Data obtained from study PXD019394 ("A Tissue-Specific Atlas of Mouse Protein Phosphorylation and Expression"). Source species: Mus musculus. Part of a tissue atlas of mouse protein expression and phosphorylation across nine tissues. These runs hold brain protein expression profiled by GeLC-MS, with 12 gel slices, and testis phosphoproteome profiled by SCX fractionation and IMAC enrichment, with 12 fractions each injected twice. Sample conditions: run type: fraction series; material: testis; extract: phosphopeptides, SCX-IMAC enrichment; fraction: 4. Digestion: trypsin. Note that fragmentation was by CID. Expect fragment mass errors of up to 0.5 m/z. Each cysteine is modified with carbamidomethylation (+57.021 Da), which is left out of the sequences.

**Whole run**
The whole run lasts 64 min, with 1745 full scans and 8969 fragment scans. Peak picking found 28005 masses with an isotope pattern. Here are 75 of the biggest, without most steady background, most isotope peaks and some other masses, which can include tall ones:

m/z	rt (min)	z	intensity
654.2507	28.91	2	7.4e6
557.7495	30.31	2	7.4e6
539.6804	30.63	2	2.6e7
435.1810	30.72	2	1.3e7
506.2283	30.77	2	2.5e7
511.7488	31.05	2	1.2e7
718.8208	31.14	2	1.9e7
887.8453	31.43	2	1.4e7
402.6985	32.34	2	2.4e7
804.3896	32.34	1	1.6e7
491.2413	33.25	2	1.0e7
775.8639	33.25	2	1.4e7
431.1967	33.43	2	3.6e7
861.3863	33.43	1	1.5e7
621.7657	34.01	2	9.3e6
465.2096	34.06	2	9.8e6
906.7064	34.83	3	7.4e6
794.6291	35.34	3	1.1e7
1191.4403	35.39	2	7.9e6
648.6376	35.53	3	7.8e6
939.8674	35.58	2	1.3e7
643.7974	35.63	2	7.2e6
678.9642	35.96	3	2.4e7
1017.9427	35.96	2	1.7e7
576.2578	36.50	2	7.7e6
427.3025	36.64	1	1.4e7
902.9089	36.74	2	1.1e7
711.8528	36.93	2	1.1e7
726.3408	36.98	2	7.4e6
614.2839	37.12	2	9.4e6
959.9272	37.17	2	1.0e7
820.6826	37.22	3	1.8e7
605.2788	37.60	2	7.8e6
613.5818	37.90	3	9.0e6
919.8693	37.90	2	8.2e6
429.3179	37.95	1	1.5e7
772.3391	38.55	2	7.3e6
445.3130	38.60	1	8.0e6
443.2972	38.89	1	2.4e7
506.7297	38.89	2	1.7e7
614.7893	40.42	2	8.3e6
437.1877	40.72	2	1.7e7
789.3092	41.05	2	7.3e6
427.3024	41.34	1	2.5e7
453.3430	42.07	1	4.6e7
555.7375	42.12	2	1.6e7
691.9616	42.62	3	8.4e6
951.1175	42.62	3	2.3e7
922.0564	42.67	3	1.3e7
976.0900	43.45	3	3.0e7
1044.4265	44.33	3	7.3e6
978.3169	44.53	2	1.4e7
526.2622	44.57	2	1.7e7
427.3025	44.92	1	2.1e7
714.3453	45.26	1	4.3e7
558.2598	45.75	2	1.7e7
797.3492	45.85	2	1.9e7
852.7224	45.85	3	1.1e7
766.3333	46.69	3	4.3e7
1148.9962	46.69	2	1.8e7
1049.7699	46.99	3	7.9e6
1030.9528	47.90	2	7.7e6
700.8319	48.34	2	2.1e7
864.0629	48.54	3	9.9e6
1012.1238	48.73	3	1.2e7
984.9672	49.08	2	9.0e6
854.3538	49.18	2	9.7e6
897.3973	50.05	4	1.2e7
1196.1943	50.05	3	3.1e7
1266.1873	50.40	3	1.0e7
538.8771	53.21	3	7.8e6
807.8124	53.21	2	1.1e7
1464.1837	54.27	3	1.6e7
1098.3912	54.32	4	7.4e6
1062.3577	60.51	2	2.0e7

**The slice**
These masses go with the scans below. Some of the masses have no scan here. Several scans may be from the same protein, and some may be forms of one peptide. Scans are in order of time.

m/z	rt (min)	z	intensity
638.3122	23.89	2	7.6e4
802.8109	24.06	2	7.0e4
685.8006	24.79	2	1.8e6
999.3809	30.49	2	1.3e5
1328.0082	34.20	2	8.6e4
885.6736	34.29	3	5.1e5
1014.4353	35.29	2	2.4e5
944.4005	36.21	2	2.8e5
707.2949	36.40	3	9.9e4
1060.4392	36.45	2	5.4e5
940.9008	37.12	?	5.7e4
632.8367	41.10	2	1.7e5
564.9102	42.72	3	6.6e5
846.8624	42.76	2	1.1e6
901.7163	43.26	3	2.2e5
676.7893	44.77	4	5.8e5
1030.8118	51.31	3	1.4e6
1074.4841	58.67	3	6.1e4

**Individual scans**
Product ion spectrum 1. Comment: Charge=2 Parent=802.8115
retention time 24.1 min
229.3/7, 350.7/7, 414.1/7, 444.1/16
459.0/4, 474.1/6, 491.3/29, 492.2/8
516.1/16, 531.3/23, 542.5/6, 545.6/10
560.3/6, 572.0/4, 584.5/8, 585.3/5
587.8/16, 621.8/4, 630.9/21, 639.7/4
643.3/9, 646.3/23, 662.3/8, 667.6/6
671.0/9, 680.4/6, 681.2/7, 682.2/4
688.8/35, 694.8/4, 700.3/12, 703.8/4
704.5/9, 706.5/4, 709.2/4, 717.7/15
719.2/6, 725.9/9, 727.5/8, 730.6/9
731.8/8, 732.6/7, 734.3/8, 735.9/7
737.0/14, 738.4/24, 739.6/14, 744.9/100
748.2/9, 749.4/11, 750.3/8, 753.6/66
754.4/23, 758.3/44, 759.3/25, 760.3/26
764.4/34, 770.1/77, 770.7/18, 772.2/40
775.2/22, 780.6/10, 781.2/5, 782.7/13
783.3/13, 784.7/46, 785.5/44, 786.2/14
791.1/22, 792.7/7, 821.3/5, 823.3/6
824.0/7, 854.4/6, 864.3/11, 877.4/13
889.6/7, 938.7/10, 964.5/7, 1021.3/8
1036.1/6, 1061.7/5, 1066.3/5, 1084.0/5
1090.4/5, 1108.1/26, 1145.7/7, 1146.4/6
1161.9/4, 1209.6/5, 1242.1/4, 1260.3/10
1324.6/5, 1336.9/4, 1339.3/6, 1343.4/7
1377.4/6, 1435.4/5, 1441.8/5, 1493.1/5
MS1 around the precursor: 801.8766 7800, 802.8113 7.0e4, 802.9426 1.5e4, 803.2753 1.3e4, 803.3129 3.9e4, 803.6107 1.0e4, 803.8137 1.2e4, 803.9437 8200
Plausible peptides:
1) VES(ph)TSGSECENPTK - more likely than not, 75%
2) VEST(ph)SGSECENPTK - less likely, 15%
3) VESTS(ph)GSECENPTK - less likely, 5%
From: G-protein coupled receptor-associated sorting protein 1 (Gprasp1, Q5U4C1)
Peak identities for the leading candidate:
748.2 → y6
877.4 → y7
964.5 → y8
1021.3 → y9
1209.6 → y11
688.8 → y12^2
229.3 → b2
1146.4 → b10
1260.3 → b11
1090.4 → y10-H2O
704.5 → y13-H3PO4^2
1339.3 → b12-H2O

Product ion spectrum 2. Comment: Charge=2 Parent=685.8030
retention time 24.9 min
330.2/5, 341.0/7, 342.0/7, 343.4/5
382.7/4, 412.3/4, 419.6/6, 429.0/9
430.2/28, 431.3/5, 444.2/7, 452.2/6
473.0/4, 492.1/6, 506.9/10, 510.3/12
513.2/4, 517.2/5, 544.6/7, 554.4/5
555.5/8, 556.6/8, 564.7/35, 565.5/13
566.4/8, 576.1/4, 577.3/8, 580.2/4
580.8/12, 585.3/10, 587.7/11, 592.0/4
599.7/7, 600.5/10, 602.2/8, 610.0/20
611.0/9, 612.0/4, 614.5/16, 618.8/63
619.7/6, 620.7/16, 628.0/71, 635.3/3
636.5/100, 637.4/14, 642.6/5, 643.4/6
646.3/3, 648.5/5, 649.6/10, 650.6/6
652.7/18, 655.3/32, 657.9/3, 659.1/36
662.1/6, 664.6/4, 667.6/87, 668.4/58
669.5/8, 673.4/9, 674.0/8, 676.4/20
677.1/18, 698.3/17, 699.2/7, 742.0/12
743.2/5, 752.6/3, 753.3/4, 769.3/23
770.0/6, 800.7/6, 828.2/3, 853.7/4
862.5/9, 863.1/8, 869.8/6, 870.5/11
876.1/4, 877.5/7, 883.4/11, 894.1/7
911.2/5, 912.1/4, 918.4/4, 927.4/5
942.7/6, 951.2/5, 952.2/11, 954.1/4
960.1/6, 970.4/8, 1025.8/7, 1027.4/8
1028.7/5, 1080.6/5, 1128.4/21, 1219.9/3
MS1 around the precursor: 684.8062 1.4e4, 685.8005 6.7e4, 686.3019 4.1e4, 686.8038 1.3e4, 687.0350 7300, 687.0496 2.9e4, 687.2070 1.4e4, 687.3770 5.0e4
Plausible peptides:
1) ELTGSNASTS(ph)PAR - more likely than not, 75%
2) ELTGSNAST(ph)SPAR - less likely, 20%
From: Bromodomain adjacent to zinc finger domain protein 2A (Baz2a, Q91YE5)
Peak identities for the leading candidate:
510.3 → y4
698.3 → y6
769.3 → y7
883.4 → y8
970.4 → y9
1128.4 → y11
564.7 → y11^2
602.2 → b6
673.4 → b7
412.3 → y4-H3PO4
513.2 → y5-H3PO4
585.3 → b6-NH3
655.3 → b7-H2O
1027.4 → y10 or b11-H3PO4
636.5 → precursor-H3PO4^2
677.1 → precursor-H2O^2
699.2 → y6 M+1

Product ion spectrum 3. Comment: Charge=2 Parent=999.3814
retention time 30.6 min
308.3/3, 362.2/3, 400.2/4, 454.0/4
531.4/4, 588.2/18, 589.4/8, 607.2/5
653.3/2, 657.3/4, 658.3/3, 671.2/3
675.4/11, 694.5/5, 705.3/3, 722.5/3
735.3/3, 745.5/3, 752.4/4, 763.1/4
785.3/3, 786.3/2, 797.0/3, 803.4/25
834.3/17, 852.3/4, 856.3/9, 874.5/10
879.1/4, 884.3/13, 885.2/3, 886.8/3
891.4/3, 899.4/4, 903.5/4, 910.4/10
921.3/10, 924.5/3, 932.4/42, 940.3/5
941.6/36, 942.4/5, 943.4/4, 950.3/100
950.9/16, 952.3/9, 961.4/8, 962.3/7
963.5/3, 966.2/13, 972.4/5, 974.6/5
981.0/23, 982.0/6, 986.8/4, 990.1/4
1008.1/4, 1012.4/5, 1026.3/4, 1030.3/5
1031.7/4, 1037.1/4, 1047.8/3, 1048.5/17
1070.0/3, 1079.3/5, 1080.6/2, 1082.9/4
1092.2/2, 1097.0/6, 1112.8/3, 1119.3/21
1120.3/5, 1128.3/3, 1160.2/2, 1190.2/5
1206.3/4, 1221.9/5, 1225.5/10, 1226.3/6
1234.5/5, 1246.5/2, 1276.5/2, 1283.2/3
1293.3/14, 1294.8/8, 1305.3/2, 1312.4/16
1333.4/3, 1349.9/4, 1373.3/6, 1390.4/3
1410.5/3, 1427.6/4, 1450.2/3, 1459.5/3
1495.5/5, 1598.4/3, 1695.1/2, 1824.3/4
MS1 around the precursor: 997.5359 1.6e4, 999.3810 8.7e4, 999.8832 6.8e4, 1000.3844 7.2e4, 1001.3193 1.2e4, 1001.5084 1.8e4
Plausible peptides:
1) YS(ph)GDSDSSASSAQSGPMGAR - highly likely, 90%
2) YSGDS(ph)DSSASSAQSGPMGAR - less likely, 10%
From: GAS2-like protein 1 (Gas2l1, Q8JZP9)
Peak identities for the leading candidate:
531.4 → y5
588.2 → y6
675.4 → y7
803.4 → y8
874.5 → y9
961.4 → y10
1048.5 → y11
1119.3 → y12
1293.3 → y14
1495.5 → y16
834.3 → y18^2
879.1 → b8
1410.5 → b14
657.3 → y7-H2O
785.3 → y8-H2O
856.3 → y9-H2O
1276.5 → y14-NH3
607.2 → b6-H3PO4
852.3 → b9-H3PO4
932.4 → b9-H2O
1026.3 → b11-H3PO4
1225.5 → b13-H3PO4
1305.3 → b13-H2O
1312.4 → b14-H3PO4
1120.3 → y12 M+1

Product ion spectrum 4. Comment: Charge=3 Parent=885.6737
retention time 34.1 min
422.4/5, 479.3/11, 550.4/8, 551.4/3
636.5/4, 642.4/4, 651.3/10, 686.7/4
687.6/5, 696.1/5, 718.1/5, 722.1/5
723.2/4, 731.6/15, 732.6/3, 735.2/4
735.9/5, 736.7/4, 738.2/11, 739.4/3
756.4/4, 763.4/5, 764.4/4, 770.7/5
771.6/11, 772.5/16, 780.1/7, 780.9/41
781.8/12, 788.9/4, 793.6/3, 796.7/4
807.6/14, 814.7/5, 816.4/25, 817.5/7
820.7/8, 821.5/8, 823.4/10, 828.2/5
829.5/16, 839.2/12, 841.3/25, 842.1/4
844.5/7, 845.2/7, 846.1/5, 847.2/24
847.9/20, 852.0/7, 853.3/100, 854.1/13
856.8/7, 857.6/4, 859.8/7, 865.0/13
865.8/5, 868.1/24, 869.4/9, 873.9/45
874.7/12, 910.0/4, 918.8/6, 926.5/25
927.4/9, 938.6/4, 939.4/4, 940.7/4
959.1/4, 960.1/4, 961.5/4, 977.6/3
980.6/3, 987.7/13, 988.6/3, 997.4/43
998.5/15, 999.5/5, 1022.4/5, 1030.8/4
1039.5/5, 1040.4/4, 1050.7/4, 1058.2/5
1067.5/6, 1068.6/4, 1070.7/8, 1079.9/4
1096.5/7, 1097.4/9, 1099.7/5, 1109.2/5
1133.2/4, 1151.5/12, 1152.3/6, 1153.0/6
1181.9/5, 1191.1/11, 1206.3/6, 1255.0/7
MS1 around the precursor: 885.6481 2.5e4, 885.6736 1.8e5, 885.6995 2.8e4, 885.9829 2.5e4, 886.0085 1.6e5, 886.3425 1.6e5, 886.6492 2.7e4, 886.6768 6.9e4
Plausible peptides:
1) GES(ph)PACS(ph)DHESGNAVASTSTAGFQK - about even, 50%
2) GES(ph)PACSDHES(ph)GNAVASTSTAGFQK - about even, 50%
From: MCG1035416 (mCG_1035416, A0ABJ3HKR0)
Peak identities for the leading candidate:
479.3 → y4
550.4 → y5
651.3 → y6
738.2 → y7
839.2 → y8
926.5 → y9
997.4 → y10
1096.5 → y11
987.7 → y19^2
1151.5 → y22^2
829.5 → b15^2
1191.1 → b23^2
780.9 → b15-H3PO4^2
820.7 → b15-H2O^2
816.4 → b16-H3PO4^2
859.8 → b17-H3PO4^2
853.3 → precursor-H3PO4^3
551.4 → y5 M+1
927.4 → y9 M+1
998.5 → y10 M+1

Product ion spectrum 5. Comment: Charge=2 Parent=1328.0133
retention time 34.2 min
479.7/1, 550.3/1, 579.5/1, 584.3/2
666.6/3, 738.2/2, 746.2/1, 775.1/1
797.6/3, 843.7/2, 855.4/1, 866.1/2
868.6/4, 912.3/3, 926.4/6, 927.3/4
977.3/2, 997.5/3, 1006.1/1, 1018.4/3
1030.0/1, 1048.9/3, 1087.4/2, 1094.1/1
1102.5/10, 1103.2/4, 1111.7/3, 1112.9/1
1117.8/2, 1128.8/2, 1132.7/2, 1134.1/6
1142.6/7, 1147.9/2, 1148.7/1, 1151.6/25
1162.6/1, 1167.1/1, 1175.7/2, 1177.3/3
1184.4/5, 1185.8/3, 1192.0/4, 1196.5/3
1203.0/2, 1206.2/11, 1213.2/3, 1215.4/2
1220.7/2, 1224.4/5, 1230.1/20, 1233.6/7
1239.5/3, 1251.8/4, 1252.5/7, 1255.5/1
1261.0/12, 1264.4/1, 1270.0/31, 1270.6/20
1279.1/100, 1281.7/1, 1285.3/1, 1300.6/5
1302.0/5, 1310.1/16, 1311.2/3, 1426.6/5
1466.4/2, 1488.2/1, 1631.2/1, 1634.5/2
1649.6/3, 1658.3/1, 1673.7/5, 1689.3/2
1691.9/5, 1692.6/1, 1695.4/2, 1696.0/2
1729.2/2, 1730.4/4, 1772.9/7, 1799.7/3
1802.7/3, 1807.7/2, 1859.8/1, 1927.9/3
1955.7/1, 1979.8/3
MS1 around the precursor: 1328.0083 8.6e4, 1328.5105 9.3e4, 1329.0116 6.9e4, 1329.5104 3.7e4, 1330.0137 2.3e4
Plausible peptides:
1) GES(ph)PACS(ph)DHESGNAVASTSTAGFQK - more likely than not, 80%
2) GES(ph)PACSDHES(ph)GNAVASTSTAGFQK - less likely, 15%
From: MCG1035416 (mCG_1035416, A0ABJ3HKR0)
Peak identities for the leading candidate:
738.2 → y7
926.4 → y9
997.5 → y10
1691.9 → y17
1151.6 → y22^2
1230.1 → b10
1673.7 → y17-H2O
1018.4 → y20-H3PO4^2
1102.5 → y22-H3PO4^2
584.3 → b6-H3PO4
866.1 → b8-H3PO4
1799.7 → b17-NH3
1206.2 → b24-H3PO4^2
1279.1 → precursor-H3PO4^2
927.3 → y9 M+1

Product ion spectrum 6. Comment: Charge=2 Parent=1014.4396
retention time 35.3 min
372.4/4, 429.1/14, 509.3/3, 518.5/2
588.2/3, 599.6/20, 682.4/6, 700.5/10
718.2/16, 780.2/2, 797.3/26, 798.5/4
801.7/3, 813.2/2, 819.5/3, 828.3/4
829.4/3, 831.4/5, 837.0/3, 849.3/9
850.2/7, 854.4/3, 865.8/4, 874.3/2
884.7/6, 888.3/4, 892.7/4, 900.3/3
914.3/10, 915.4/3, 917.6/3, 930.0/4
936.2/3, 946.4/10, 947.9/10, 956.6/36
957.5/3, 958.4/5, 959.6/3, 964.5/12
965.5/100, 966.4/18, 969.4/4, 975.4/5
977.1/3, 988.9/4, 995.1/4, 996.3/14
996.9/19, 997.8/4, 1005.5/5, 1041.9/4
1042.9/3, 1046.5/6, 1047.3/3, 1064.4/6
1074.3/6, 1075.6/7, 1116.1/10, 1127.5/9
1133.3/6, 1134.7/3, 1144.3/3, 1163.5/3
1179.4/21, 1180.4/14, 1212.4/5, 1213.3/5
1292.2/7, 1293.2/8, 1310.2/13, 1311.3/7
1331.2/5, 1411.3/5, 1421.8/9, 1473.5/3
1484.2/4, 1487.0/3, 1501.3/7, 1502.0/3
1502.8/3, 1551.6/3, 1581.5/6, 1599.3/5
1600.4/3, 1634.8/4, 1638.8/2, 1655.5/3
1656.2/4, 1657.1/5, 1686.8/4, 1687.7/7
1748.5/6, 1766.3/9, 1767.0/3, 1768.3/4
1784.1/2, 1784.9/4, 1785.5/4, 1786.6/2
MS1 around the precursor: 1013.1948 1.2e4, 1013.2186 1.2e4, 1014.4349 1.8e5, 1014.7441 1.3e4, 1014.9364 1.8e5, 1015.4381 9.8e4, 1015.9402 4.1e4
Plausible peptides:
1) LSGDSEEMSQS(ph)PTGLGQPK - highly likely, 95%
From: Bromodomain adjacent to zinc finger domain protein 2A (Baz2a, Q91YE5)
Peak identities:
429.1 → y4
599.6 → y6
700.5 → y7
797.3 → y8
964.5 → y9
1179.4 → y11
1655.5 → y15
914.3 → y17^2
718.2 → b7
849.3 → b8
936.2 → b9
1064.4 → b10
682.4 → y7-H2O
946.4 → y9-H2O
1551.6 → y14-NH3
1046.5 → b10-H2O
1133.3 → b11-H3PO4
1581.5 → b15-H2O
1686.8 → b17-H3PO4
1310.2 → b12-H2O or y12
965.5 → precursor-H3PO4^2
1180.4 → y11 M+1

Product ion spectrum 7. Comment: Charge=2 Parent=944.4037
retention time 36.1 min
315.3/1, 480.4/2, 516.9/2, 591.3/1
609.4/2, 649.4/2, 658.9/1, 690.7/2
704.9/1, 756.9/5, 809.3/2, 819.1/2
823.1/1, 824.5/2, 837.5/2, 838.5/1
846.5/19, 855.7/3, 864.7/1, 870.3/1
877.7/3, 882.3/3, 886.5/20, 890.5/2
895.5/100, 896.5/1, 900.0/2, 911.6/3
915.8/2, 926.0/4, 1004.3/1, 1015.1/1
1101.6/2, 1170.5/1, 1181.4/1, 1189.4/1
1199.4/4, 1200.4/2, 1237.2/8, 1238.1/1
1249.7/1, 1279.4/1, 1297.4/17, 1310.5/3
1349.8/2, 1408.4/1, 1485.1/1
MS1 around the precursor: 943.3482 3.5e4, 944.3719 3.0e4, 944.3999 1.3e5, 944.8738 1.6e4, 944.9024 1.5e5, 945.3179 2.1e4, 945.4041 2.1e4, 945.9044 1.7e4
Plausible peptides:
1) VIYSQPS(ph)TRS(ph)EGEFK - about even, 40%
2) VIYSQPS(ph)T(ph)RSEGEFK - less likely, 30%
3) VIYSQPST(ph)RS(ph)EGEFK - less likely, 25%
From: Junctional adhesion molecule A (F11r, O88792)
Peak identities for the leading candidate:
480.4 → y4
609.4 → y5
1297.4 → y10
756.9 → y12^2
855.7 → b7
1199.4 → y10-H3PO4
837.5 → b7-H2O
1310.5 → b11-H3PO4
895.5 → precursor-H3PO4^2
1200.4 → y10-H3PO4 M+1

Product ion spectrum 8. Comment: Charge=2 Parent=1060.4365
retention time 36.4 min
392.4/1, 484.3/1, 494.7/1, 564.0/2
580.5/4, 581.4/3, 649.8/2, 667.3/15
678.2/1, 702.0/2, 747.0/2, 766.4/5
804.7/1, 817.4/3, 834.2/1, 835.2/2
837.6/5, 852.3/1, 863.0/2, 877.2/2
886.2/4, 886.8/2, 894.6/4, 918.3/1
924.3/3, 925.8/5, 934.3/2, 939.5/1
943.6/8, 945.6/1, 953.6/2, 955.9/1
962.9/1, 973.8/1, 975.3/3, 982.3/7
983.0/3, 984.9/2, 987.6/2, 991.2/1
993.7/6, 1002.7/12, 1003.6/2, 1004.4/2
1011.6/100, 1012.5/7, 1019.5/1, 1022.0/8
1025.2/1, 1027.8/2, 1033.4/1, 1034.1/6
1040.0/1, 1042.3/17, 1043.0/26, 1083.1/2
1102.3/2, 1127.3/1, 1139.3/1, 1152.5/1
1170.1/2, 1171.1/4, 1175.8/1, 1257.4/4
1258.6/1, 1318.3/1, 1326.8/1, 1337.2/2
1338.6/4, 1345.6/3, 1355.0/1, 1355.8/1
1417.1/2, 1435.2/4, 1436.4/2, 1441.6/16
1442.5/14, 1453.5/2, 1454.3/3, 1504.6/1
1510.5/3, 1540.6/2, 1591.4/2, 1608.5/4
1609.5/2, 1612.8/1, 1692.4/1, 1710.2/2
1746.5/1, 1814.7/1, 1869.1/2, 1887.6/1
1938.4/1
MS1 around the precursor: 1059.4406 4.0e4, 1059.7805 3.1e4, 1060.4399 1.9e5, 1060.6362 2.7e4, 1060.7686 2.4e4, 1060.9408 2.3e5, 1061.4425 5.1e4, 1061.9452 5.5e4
Plausible peptides:
1) SFNYS(ph)PSSSTSEVSSTSASK - highly likely, 95%
From: Regulation of nuclear pre-mRNA domain-containing protein 2 (Rprd2, Q6NXI6)
Peak identities:
667.3 → y7
766.4 → y8
982.3 → y10
1257.4 → y13
1441.6 → y15
1608.5 → y16
886.2 → y17^2
943.6 → y18^2
1510.5 → y16-H3PO4
1591.4 → y16-NH3
934.3 → y18-H2O^2
678.2 → b6-H3PO4
852.3 → b8-H3PO4
1011.6 → precursor-H3PO4^2

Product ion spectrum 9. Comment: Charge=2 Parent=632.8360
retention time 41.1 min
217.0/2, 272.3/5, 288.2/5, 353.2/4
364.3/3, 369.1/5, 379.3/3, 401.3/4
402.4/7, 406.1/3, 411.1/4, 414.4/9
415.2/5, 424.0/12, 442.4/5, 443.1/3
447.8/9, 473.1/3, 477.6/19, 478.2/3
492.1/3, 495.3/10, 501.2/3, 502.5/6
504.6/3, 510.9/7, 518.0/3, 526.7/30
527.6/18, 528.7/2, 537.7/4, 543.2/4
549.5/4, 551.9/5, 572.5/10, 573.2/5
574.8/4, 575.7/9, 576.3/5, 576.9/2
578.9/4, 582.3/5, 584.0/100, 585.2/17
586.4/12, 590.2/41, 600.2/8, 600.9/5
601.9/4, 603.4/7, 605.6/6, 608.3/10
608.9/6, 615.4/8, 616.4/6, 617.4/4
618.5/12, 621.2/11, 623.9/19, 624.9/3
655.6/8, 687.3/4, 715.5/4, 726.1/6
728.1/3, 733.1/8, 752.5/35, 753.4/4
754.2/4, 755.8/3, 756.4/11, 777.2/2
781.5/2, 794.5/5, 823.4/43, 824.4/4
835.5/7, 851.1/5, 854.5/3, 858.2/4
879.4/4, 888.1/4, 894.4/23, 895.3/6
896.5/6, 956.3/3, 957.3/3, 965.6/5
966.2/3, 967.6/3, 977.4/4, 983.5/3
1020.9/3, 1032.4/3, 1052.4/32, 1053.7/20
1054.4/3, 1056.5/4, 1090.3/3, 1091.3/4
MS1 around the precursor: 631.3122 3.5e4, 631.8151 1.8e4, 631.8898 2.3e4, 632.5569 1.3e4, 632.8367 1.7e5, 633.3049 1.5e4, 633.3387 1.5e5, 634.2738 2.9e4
Plausible peptides:
1) LVSAAAS(ph)PSLIR - almost certain, 98%
From: Lamina-associated polypeptide 2, isoforms alpha/zeta (Tmpo, Q61033)
Peak identities:
288.2 → y2
401.3 → y3
585.2 → y5
752.5 → y6
823.4 → y7
894.4 → y8
447.8 → y8^2
1052.4 → y10
526.7 → y10^2
977.4 → b10
353.2 → b4-H2O
495.3 → b6-H2O
582.3 → b7-H3PO4
879.4 → b10-H3PO4
584.0 → precursor-H3PO4^2
623.9 → precursor-H2O^2
753.4 → y6 M+1
824.4 → y7 M+1
895.3 → y8 M+1

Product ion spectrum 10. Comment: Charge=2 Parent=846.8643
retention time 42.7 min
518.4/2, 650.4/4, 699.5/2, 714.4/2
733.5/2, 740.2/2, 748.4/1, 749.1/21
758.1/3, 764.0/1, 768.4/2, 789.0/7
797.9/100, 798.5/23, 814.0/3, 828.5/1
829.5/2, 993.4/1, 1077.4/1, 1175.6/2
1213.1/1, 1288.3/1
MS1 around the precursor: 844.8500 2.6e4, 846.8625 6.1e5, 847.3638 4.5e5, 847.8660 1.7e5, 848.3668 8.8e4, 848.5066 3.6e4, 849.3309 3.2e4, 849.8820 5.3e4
Plausible peptides:
1) S(ph)QS(ph)REEQAVLMVR - highly likely, 90%
From: GAS2-like protein 1 (Gas2l1, Q8JZP9)
Peak identities:
518.4 → y4
650.4 → b5-H3PO4
1077.4 → b9-H3PO4
797.9 → precursor-H3PO4^2

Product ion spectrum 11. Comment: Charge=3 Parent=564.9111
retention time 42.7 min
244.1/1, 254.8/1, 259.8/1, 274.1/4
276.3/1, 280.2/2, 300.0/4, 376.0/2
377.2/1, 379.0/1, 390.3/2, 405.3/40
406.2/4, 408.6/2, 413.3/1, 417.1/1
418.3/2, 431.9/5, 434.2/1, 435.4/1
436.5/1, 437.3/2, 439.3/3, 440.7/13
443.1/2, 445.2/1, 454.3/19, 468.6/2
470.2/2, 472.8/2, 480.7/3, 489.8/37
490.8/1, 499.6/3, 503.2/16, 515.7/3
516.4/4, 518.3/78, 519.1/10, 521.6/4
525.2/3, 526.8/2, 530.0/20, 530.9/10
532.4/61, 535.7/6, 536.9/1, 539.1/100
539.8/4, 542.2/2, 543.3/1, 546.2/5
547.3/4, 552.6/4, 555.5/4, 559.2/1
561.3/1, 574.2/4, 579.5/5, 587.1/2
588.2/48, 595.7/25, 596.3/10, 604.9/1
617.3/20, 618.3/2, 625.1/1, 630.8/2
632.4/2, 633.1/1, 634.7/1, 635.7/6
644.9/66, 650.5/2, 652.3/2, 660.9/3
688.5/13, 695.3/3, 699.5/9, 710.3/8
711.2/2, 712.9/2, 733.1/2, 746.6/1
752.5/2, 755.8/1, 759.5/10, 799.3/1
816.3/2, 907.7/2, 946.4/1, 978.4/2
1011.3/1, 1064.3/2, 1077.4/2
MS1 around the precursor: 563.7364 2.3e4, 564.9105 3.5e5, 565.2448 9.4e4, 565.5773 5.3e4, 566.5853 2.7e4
Plausible peptides:
1) S(ph)QS(ph)REEQAVLMVR - almost certain, 99%
From: GAS2-like protein 1 (Gas2l1, Q8JZP9)
Peak identities:
274.1 → y2
405.3 → y3
518.3 → y4
617.3 → y5
688.5 → y6
816.3 → y7
699.5 → y11^2
439.3 → b6^2
503.2 → b7^2
588.2 → b9^2
644.9 → b10^2
710.3 → b11^2
759.5 → b12^2
454.3 → b7-H3PO4^2
978.4 → b8-H3PO4
489.8 → b8-H3PO4^2
1077.4 → b9-H3PO4
595.7 → b10-H3PO4^2
539.1 → b8^2 or b9-H3PO4^2
532.4 → precursor-H3PO4^3
406.2 → y3 M+1
519.1 → y4 M+1
618.3 → y5 M+1

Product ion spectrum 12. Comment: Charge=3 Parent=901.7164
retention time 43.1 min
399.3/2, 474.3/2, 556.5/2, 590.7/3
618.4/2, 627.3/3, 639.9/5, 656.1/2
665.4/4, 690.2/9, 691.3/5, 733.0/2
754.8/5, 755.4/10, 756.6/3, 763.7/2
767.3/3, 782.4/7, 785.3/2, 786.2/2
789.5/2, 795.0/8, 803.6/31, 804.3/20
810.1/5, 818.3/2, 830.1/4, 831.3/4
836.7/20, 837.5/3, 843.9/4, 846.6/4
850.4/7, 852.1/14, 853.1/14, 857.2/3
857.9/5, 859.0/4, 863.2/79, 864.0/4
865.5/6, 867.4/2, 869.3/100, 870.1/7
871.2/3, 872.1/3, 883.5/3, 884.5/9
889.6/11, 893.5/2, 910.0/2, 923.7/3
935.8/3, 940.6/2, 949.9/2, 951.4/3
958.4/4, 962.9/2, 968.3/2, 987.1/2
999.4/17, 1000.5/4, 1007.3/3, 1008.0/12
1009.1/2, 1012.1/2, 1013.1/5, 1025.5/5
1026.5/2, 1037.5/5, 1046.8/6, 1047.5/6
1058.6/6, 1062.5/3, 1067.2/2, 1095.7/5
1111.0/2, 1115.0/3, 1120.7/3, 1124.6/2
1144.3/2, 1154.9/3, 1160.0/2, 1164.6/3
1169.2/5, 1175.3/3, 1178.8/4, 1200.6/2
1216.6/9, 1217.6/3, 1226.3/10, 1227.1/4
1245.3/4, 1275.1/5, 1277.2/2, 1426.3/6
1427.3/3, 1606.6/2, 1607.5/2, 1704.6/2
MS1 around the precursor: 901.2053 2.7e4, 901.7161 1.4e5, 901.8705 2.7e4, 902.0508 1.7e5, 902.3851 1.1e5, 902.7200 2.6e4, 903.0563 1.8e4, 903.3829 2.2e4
Plausible peptides:
1) GPPDFS(ph)SDEEREPT(ph)PVLGSGASVGR - more likely than not, 80%
2) GPPDFSS(ph)DEEREPT(ph)PVLGSGASVGR - less likely, 15%
From: Lamina-associated polypeptide 2, isoforms alpha/zeta (Tmpo, Q61033)
Peak identities for the leading candidate:
690.2 → y8
999.4 → y11
846.6 → y16^2
1169.2 → y21^2
1426.3 → b12
853.1 → b14^2
1007.3 → b17^2
884.5 → y10-H2O
1606.6 → b14-H3PO4
804.3 → b14-H3PO4^2
852.1 → b15-H3PO4^2
958.4 → b17-H3PO4^2
987.1 → b18-H3PO4^2
1226.3 → y22^2 or y23-H3PO4^2
869.3 → precursor-H3PO4^3
691.3 → y8 M+1
1000.5 → y11 M+1
1427.3 → b12 M+1
1607.5 → b14-H3PO4 M+1

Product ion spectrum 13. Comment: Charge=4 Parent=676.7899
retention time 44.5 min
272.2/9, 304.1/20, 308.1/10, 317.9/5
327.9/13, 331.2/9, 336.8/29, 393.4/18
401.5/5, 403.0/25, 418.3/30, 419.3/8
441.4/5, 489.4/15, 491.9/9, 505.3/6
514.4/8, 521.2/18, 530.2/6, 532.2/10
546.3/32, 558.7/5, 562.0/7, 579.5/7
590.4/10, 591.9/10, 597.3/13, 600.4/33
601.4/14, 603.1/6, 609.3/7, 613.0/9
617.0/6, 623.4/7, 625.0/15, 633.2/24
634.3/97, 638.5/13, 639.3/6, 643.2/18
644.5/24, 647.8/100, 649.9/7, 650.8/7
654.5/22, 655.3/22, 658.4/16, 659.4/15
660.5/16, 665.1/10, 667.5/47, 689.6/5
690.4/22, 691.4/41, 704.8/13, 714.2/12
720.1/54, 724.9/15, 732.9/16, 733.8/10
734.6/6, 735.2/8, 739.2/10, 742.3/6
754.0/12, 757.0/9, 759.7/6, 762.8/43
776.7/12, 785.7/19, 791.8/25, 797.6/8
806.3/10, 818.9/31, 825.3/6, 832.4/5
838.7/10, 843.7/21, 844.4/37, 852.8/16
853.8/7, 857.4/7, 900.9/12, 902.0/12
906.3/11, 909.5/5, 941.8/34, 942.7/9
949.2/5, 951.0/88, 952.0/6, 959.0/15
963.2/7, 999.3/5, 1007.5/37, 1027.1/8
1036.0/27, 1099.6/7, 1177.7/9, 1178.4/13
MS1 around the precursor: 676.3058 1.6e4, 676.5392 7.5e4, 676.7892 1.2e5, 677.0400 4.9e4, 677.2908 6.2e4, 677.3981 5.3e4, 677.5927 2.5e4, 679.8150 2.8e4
Plausible peptides:
1) GPPDFSS(ph)DEEREPT(ph)PVLGSGASVGR at M+1 - about even, 45%
2) GPPDFS(ph)SDEEREPT(ph)PVLGSGASVGR at M+1 - less likely, 30%
3) GPPDFS(ph)S(ph)DEEREPTPVLGSGASVGR at M+1 - less likely, 20%
From: Lamina-associated polypeptide 2, isoforms alpha/zeta (Tmpo, Q61033)
Peak identities for the leading candidate:
331.2 → y3
418.3 → y4
489.4 → y5
546.3 → y6
633.2 → y7
690.4 → y8
639.3 → y13^2
514.4 → b5
714.2 → b12^2
951.0 → b16^2
1007.5 → b17^2
1036.0 → b18^2
797.6 → y16-H3PO4^2
600.4 → b11-H3PO4^2
665.1 → b12-H3PO4^2
852.8 → b14^2 or b15-H3PO4^2
419.3 → y4 M+1

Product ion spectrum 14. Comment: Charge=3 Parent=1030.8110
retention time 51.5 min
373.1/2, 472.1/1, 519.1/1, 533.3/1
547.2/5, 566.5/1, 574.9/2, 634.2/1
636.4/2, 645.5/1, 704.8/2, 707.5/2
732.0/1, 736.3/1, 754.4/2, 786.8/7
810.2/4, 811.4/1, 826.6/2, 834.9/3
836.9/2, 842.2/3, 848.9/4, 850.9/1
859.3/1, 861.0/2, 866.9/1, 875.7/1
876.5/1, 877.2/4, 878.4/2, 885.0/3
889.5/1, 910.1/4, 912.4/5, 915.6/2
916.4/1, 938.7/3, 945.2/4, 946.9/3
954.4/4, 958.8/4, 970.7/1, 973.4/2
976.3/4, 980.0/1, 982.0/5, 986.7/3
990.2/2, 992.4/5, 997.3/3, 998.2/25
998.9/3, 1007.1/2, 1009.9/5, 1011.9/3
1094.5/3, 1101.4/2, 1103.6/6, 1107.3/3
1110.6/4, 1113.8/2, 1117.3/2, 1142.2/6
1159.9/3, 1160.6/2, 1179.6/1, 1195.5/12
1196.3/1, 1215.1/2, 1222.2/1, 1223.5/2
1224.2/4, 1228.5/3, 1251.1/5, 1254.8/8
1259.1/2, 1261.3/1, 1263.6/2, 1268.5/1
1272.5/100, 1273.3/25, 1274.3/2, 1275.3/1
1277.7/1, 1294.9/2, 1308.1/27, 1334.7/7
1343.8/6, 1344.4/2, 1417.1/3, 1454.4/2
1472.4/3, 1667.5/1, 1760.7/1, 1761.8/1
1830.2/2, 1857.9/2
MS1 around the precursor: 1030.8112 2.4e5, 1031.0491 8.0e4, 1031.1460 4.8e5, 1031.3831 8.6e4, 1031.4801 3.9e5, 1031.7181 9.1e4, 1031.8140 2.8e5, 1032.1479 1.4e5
Plausible peptides:
1) AGEFAAPGALELSAATASASQAKLS(ph)PSSS(ph)PR - about even, 40%
2) AGEFAAPGALELSAATASASQAKLS(ph)PS(ph)SSPR - less likely, 10%
3) AGEFAAPGALELSAATASASQAKLS(ph)PSS(ph)SPR - less likely, 5%
4) AGEFAAPGALELSAATAS(ph)ASQAKLSPSSS(ph)PR - less likely, 5%
5) other - about even, 40%
From: DDB1- and CUL4-associated factor 10 (Dcaf10, A2AKB9), if the peptide is right
Peak identities for the leading candidate:
877.2 → y7
1103.6 → y21^2
1195.5 → y23^2
1272.5 → y25^2
1308.1 → y26^2
1343.8 → y27^2
1417.1 → y28^2
547.2 → b6
1101.4 → y9-NH3
1259.1 → y26-H3PO4^2
1294.9 → y27-H3PO4^2
834.9 → b19-H2O^2
1142.2 → b25-H3PO4^2
998.2 → precursor-H3PO4^3

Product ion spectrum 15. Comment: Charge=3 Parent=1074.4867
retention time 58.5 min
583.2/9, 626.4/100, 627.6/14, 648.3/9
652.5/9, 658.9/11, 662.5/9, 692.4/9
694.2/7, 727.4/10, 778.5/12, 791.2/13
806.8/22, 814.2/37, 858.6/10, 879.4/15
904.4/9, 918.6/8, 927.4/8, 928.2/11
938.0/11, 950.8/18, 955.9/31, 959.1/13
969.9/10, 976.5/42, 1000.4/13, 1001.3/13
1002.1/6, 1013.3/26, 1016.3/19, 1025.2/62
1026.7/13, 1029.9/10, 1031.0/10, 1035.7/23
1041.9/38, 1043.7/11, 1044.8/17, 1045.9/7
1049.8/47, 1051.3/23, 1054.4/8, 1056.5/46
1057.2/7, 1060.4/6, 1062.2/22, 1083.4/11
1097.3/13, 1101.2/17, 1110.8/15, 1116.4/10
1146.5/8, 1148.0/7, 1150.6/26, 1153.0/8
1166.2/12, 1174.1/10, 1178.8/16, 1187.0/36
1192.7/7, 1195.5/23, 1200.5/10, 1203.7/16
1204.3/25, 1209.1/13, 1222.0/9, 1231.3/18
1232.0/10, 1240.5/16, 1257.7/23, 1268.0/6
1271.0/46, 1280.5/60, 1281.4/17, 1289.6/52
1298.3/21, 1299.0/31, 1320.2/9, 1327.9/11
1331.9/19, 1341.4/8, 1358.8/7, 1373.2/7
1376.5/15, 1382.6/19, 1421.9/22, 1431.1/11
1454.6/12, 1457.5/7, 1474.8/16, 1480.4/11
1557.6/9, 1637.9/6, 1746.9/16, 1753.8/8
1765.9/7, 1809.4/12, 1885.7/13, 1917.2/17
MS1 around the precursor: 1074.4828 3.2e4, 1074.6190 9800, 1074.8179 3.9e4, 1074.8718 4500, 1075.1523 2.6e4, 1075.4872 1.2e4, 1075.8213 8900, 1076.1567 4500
Plausible peptides:
1) ELAGVLPQVHGS(ph)WES(ph)LNEDWSTPPASVR - highly likely, 95%
From: Cdc42 effector protein 1 (Cdc42ep1, Q91W92)
Peak identities:
626.4 → y6
727.4 → y7
814.2 → y8
1000.4 → y9
1358.8 → y12
1320.2 → y22^2
1376.5 → y23^2
583.2 → b6
1054.4 → b18^2
1299.0 → b22^2
1431.1 → b25^2
1474.8 → b26^2
662.5 → b7-H2O
1765.9 → b16-H3PO4
1289.6 → b22-H2O^2
1271.0 → y22-H3PO4^2 or y21^2
1454.6 → b13 or y25^2
1041.9 → precursor-H3PO4^3
627.6 → y6 M+1

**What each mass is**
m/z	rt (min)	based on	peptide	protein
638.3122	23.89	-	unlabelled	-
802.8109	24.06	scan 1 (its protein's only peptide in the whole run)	VES(ph)TSGSECENPTK (site uncertain)	Gprasp1 (rests on one peptide)
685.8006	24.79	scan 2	ELTGSNASTS(ph)PAR (site uncertain)	Baz2a
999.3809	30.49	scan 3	YS(ph)GDSDSSASSAQSGPMGAR (site uncertain)	Gas2l1
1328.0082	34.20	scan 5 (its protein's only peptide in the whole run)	GES(ph)PACS(ph)DHESGNAVASTSTAGFQK (site uncertain)	MCG1035416 (A0ABJ3HKR0) (rests on one peptide)
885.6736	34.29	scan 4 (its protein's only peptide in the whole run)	GES(ph)PACS(ph)DHESGNAVASTSTAGFQK (site uncertain)	MCG1035416 (A0ABJ3HKR0) (rests on one peptide)
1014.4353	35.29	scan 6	LSGDSEEMSQS(ph)PTGLGQPK	Baz2a
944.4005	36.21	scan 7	VIYSQPS(ph)TRS(ph)EGEFK (site uncertain)	F11r
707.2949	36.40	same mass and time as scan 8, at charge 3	SFNYS(ph)PSSSTSEVSSTSASK	Rprd2
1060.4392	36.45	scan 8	SFNYS(ph)PSSSTSEVSSTSASK	Rprd2
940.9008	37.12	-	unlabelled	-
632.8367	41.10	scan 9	LVSAAAS(ph)PSLIR	Tmpo
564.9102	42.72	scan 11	S(ph)QS(ph)REEQAVLMVR	Gas2l1
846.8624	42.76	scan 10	S(ph)QS(ph)REEQAVLMVR	Gas2l1
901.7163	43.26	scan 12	GPPDFS(ph)SDEEREPT(ph)PVLGSGASVGR (site uncertain)	Tmpo
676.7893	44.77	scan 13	GPPDFSS(ph)DEEREPT(ph)PVLGSGASVGR at M+1 (site uncertain)	Tmpo
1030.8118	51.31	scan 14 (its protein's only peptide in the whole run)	AGEFAAPGALELSAATASASQAKLS(ph)PSSS(ph)PR (only a guess)	Dcaf10, if the peptide is right (rests on one peptide)
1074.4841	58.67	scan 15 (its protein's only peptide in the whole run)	ELAGVLPQVHGS(ph)WES(ph)LNEDWSTPPASVR	Cdc42ep1 (rests on one peptide)

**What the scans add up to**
- Scans 2 and 6: 2 peptides of Bromodomain adjacent to zinc finger domain protein 2A (Baz2a, Q91YE5). These scans cover residues 1165-1177 and 1373-1391 of its 1889 residues.
- Scans 3, 10 and 11: 2 peptides of GAS2-like protein 1 (Gas2l1, Q8JZP9). These scans cover residues 351-370 and 436-448 of its 678 residues.
- Scans 9, 12 and 13: 2 peptides of Lamina-associated polypeptide 2, isoforms alpha/zeta (Tmpo, Q61033). These scans cover residues 61-85 and 302-313 of its 693 residues.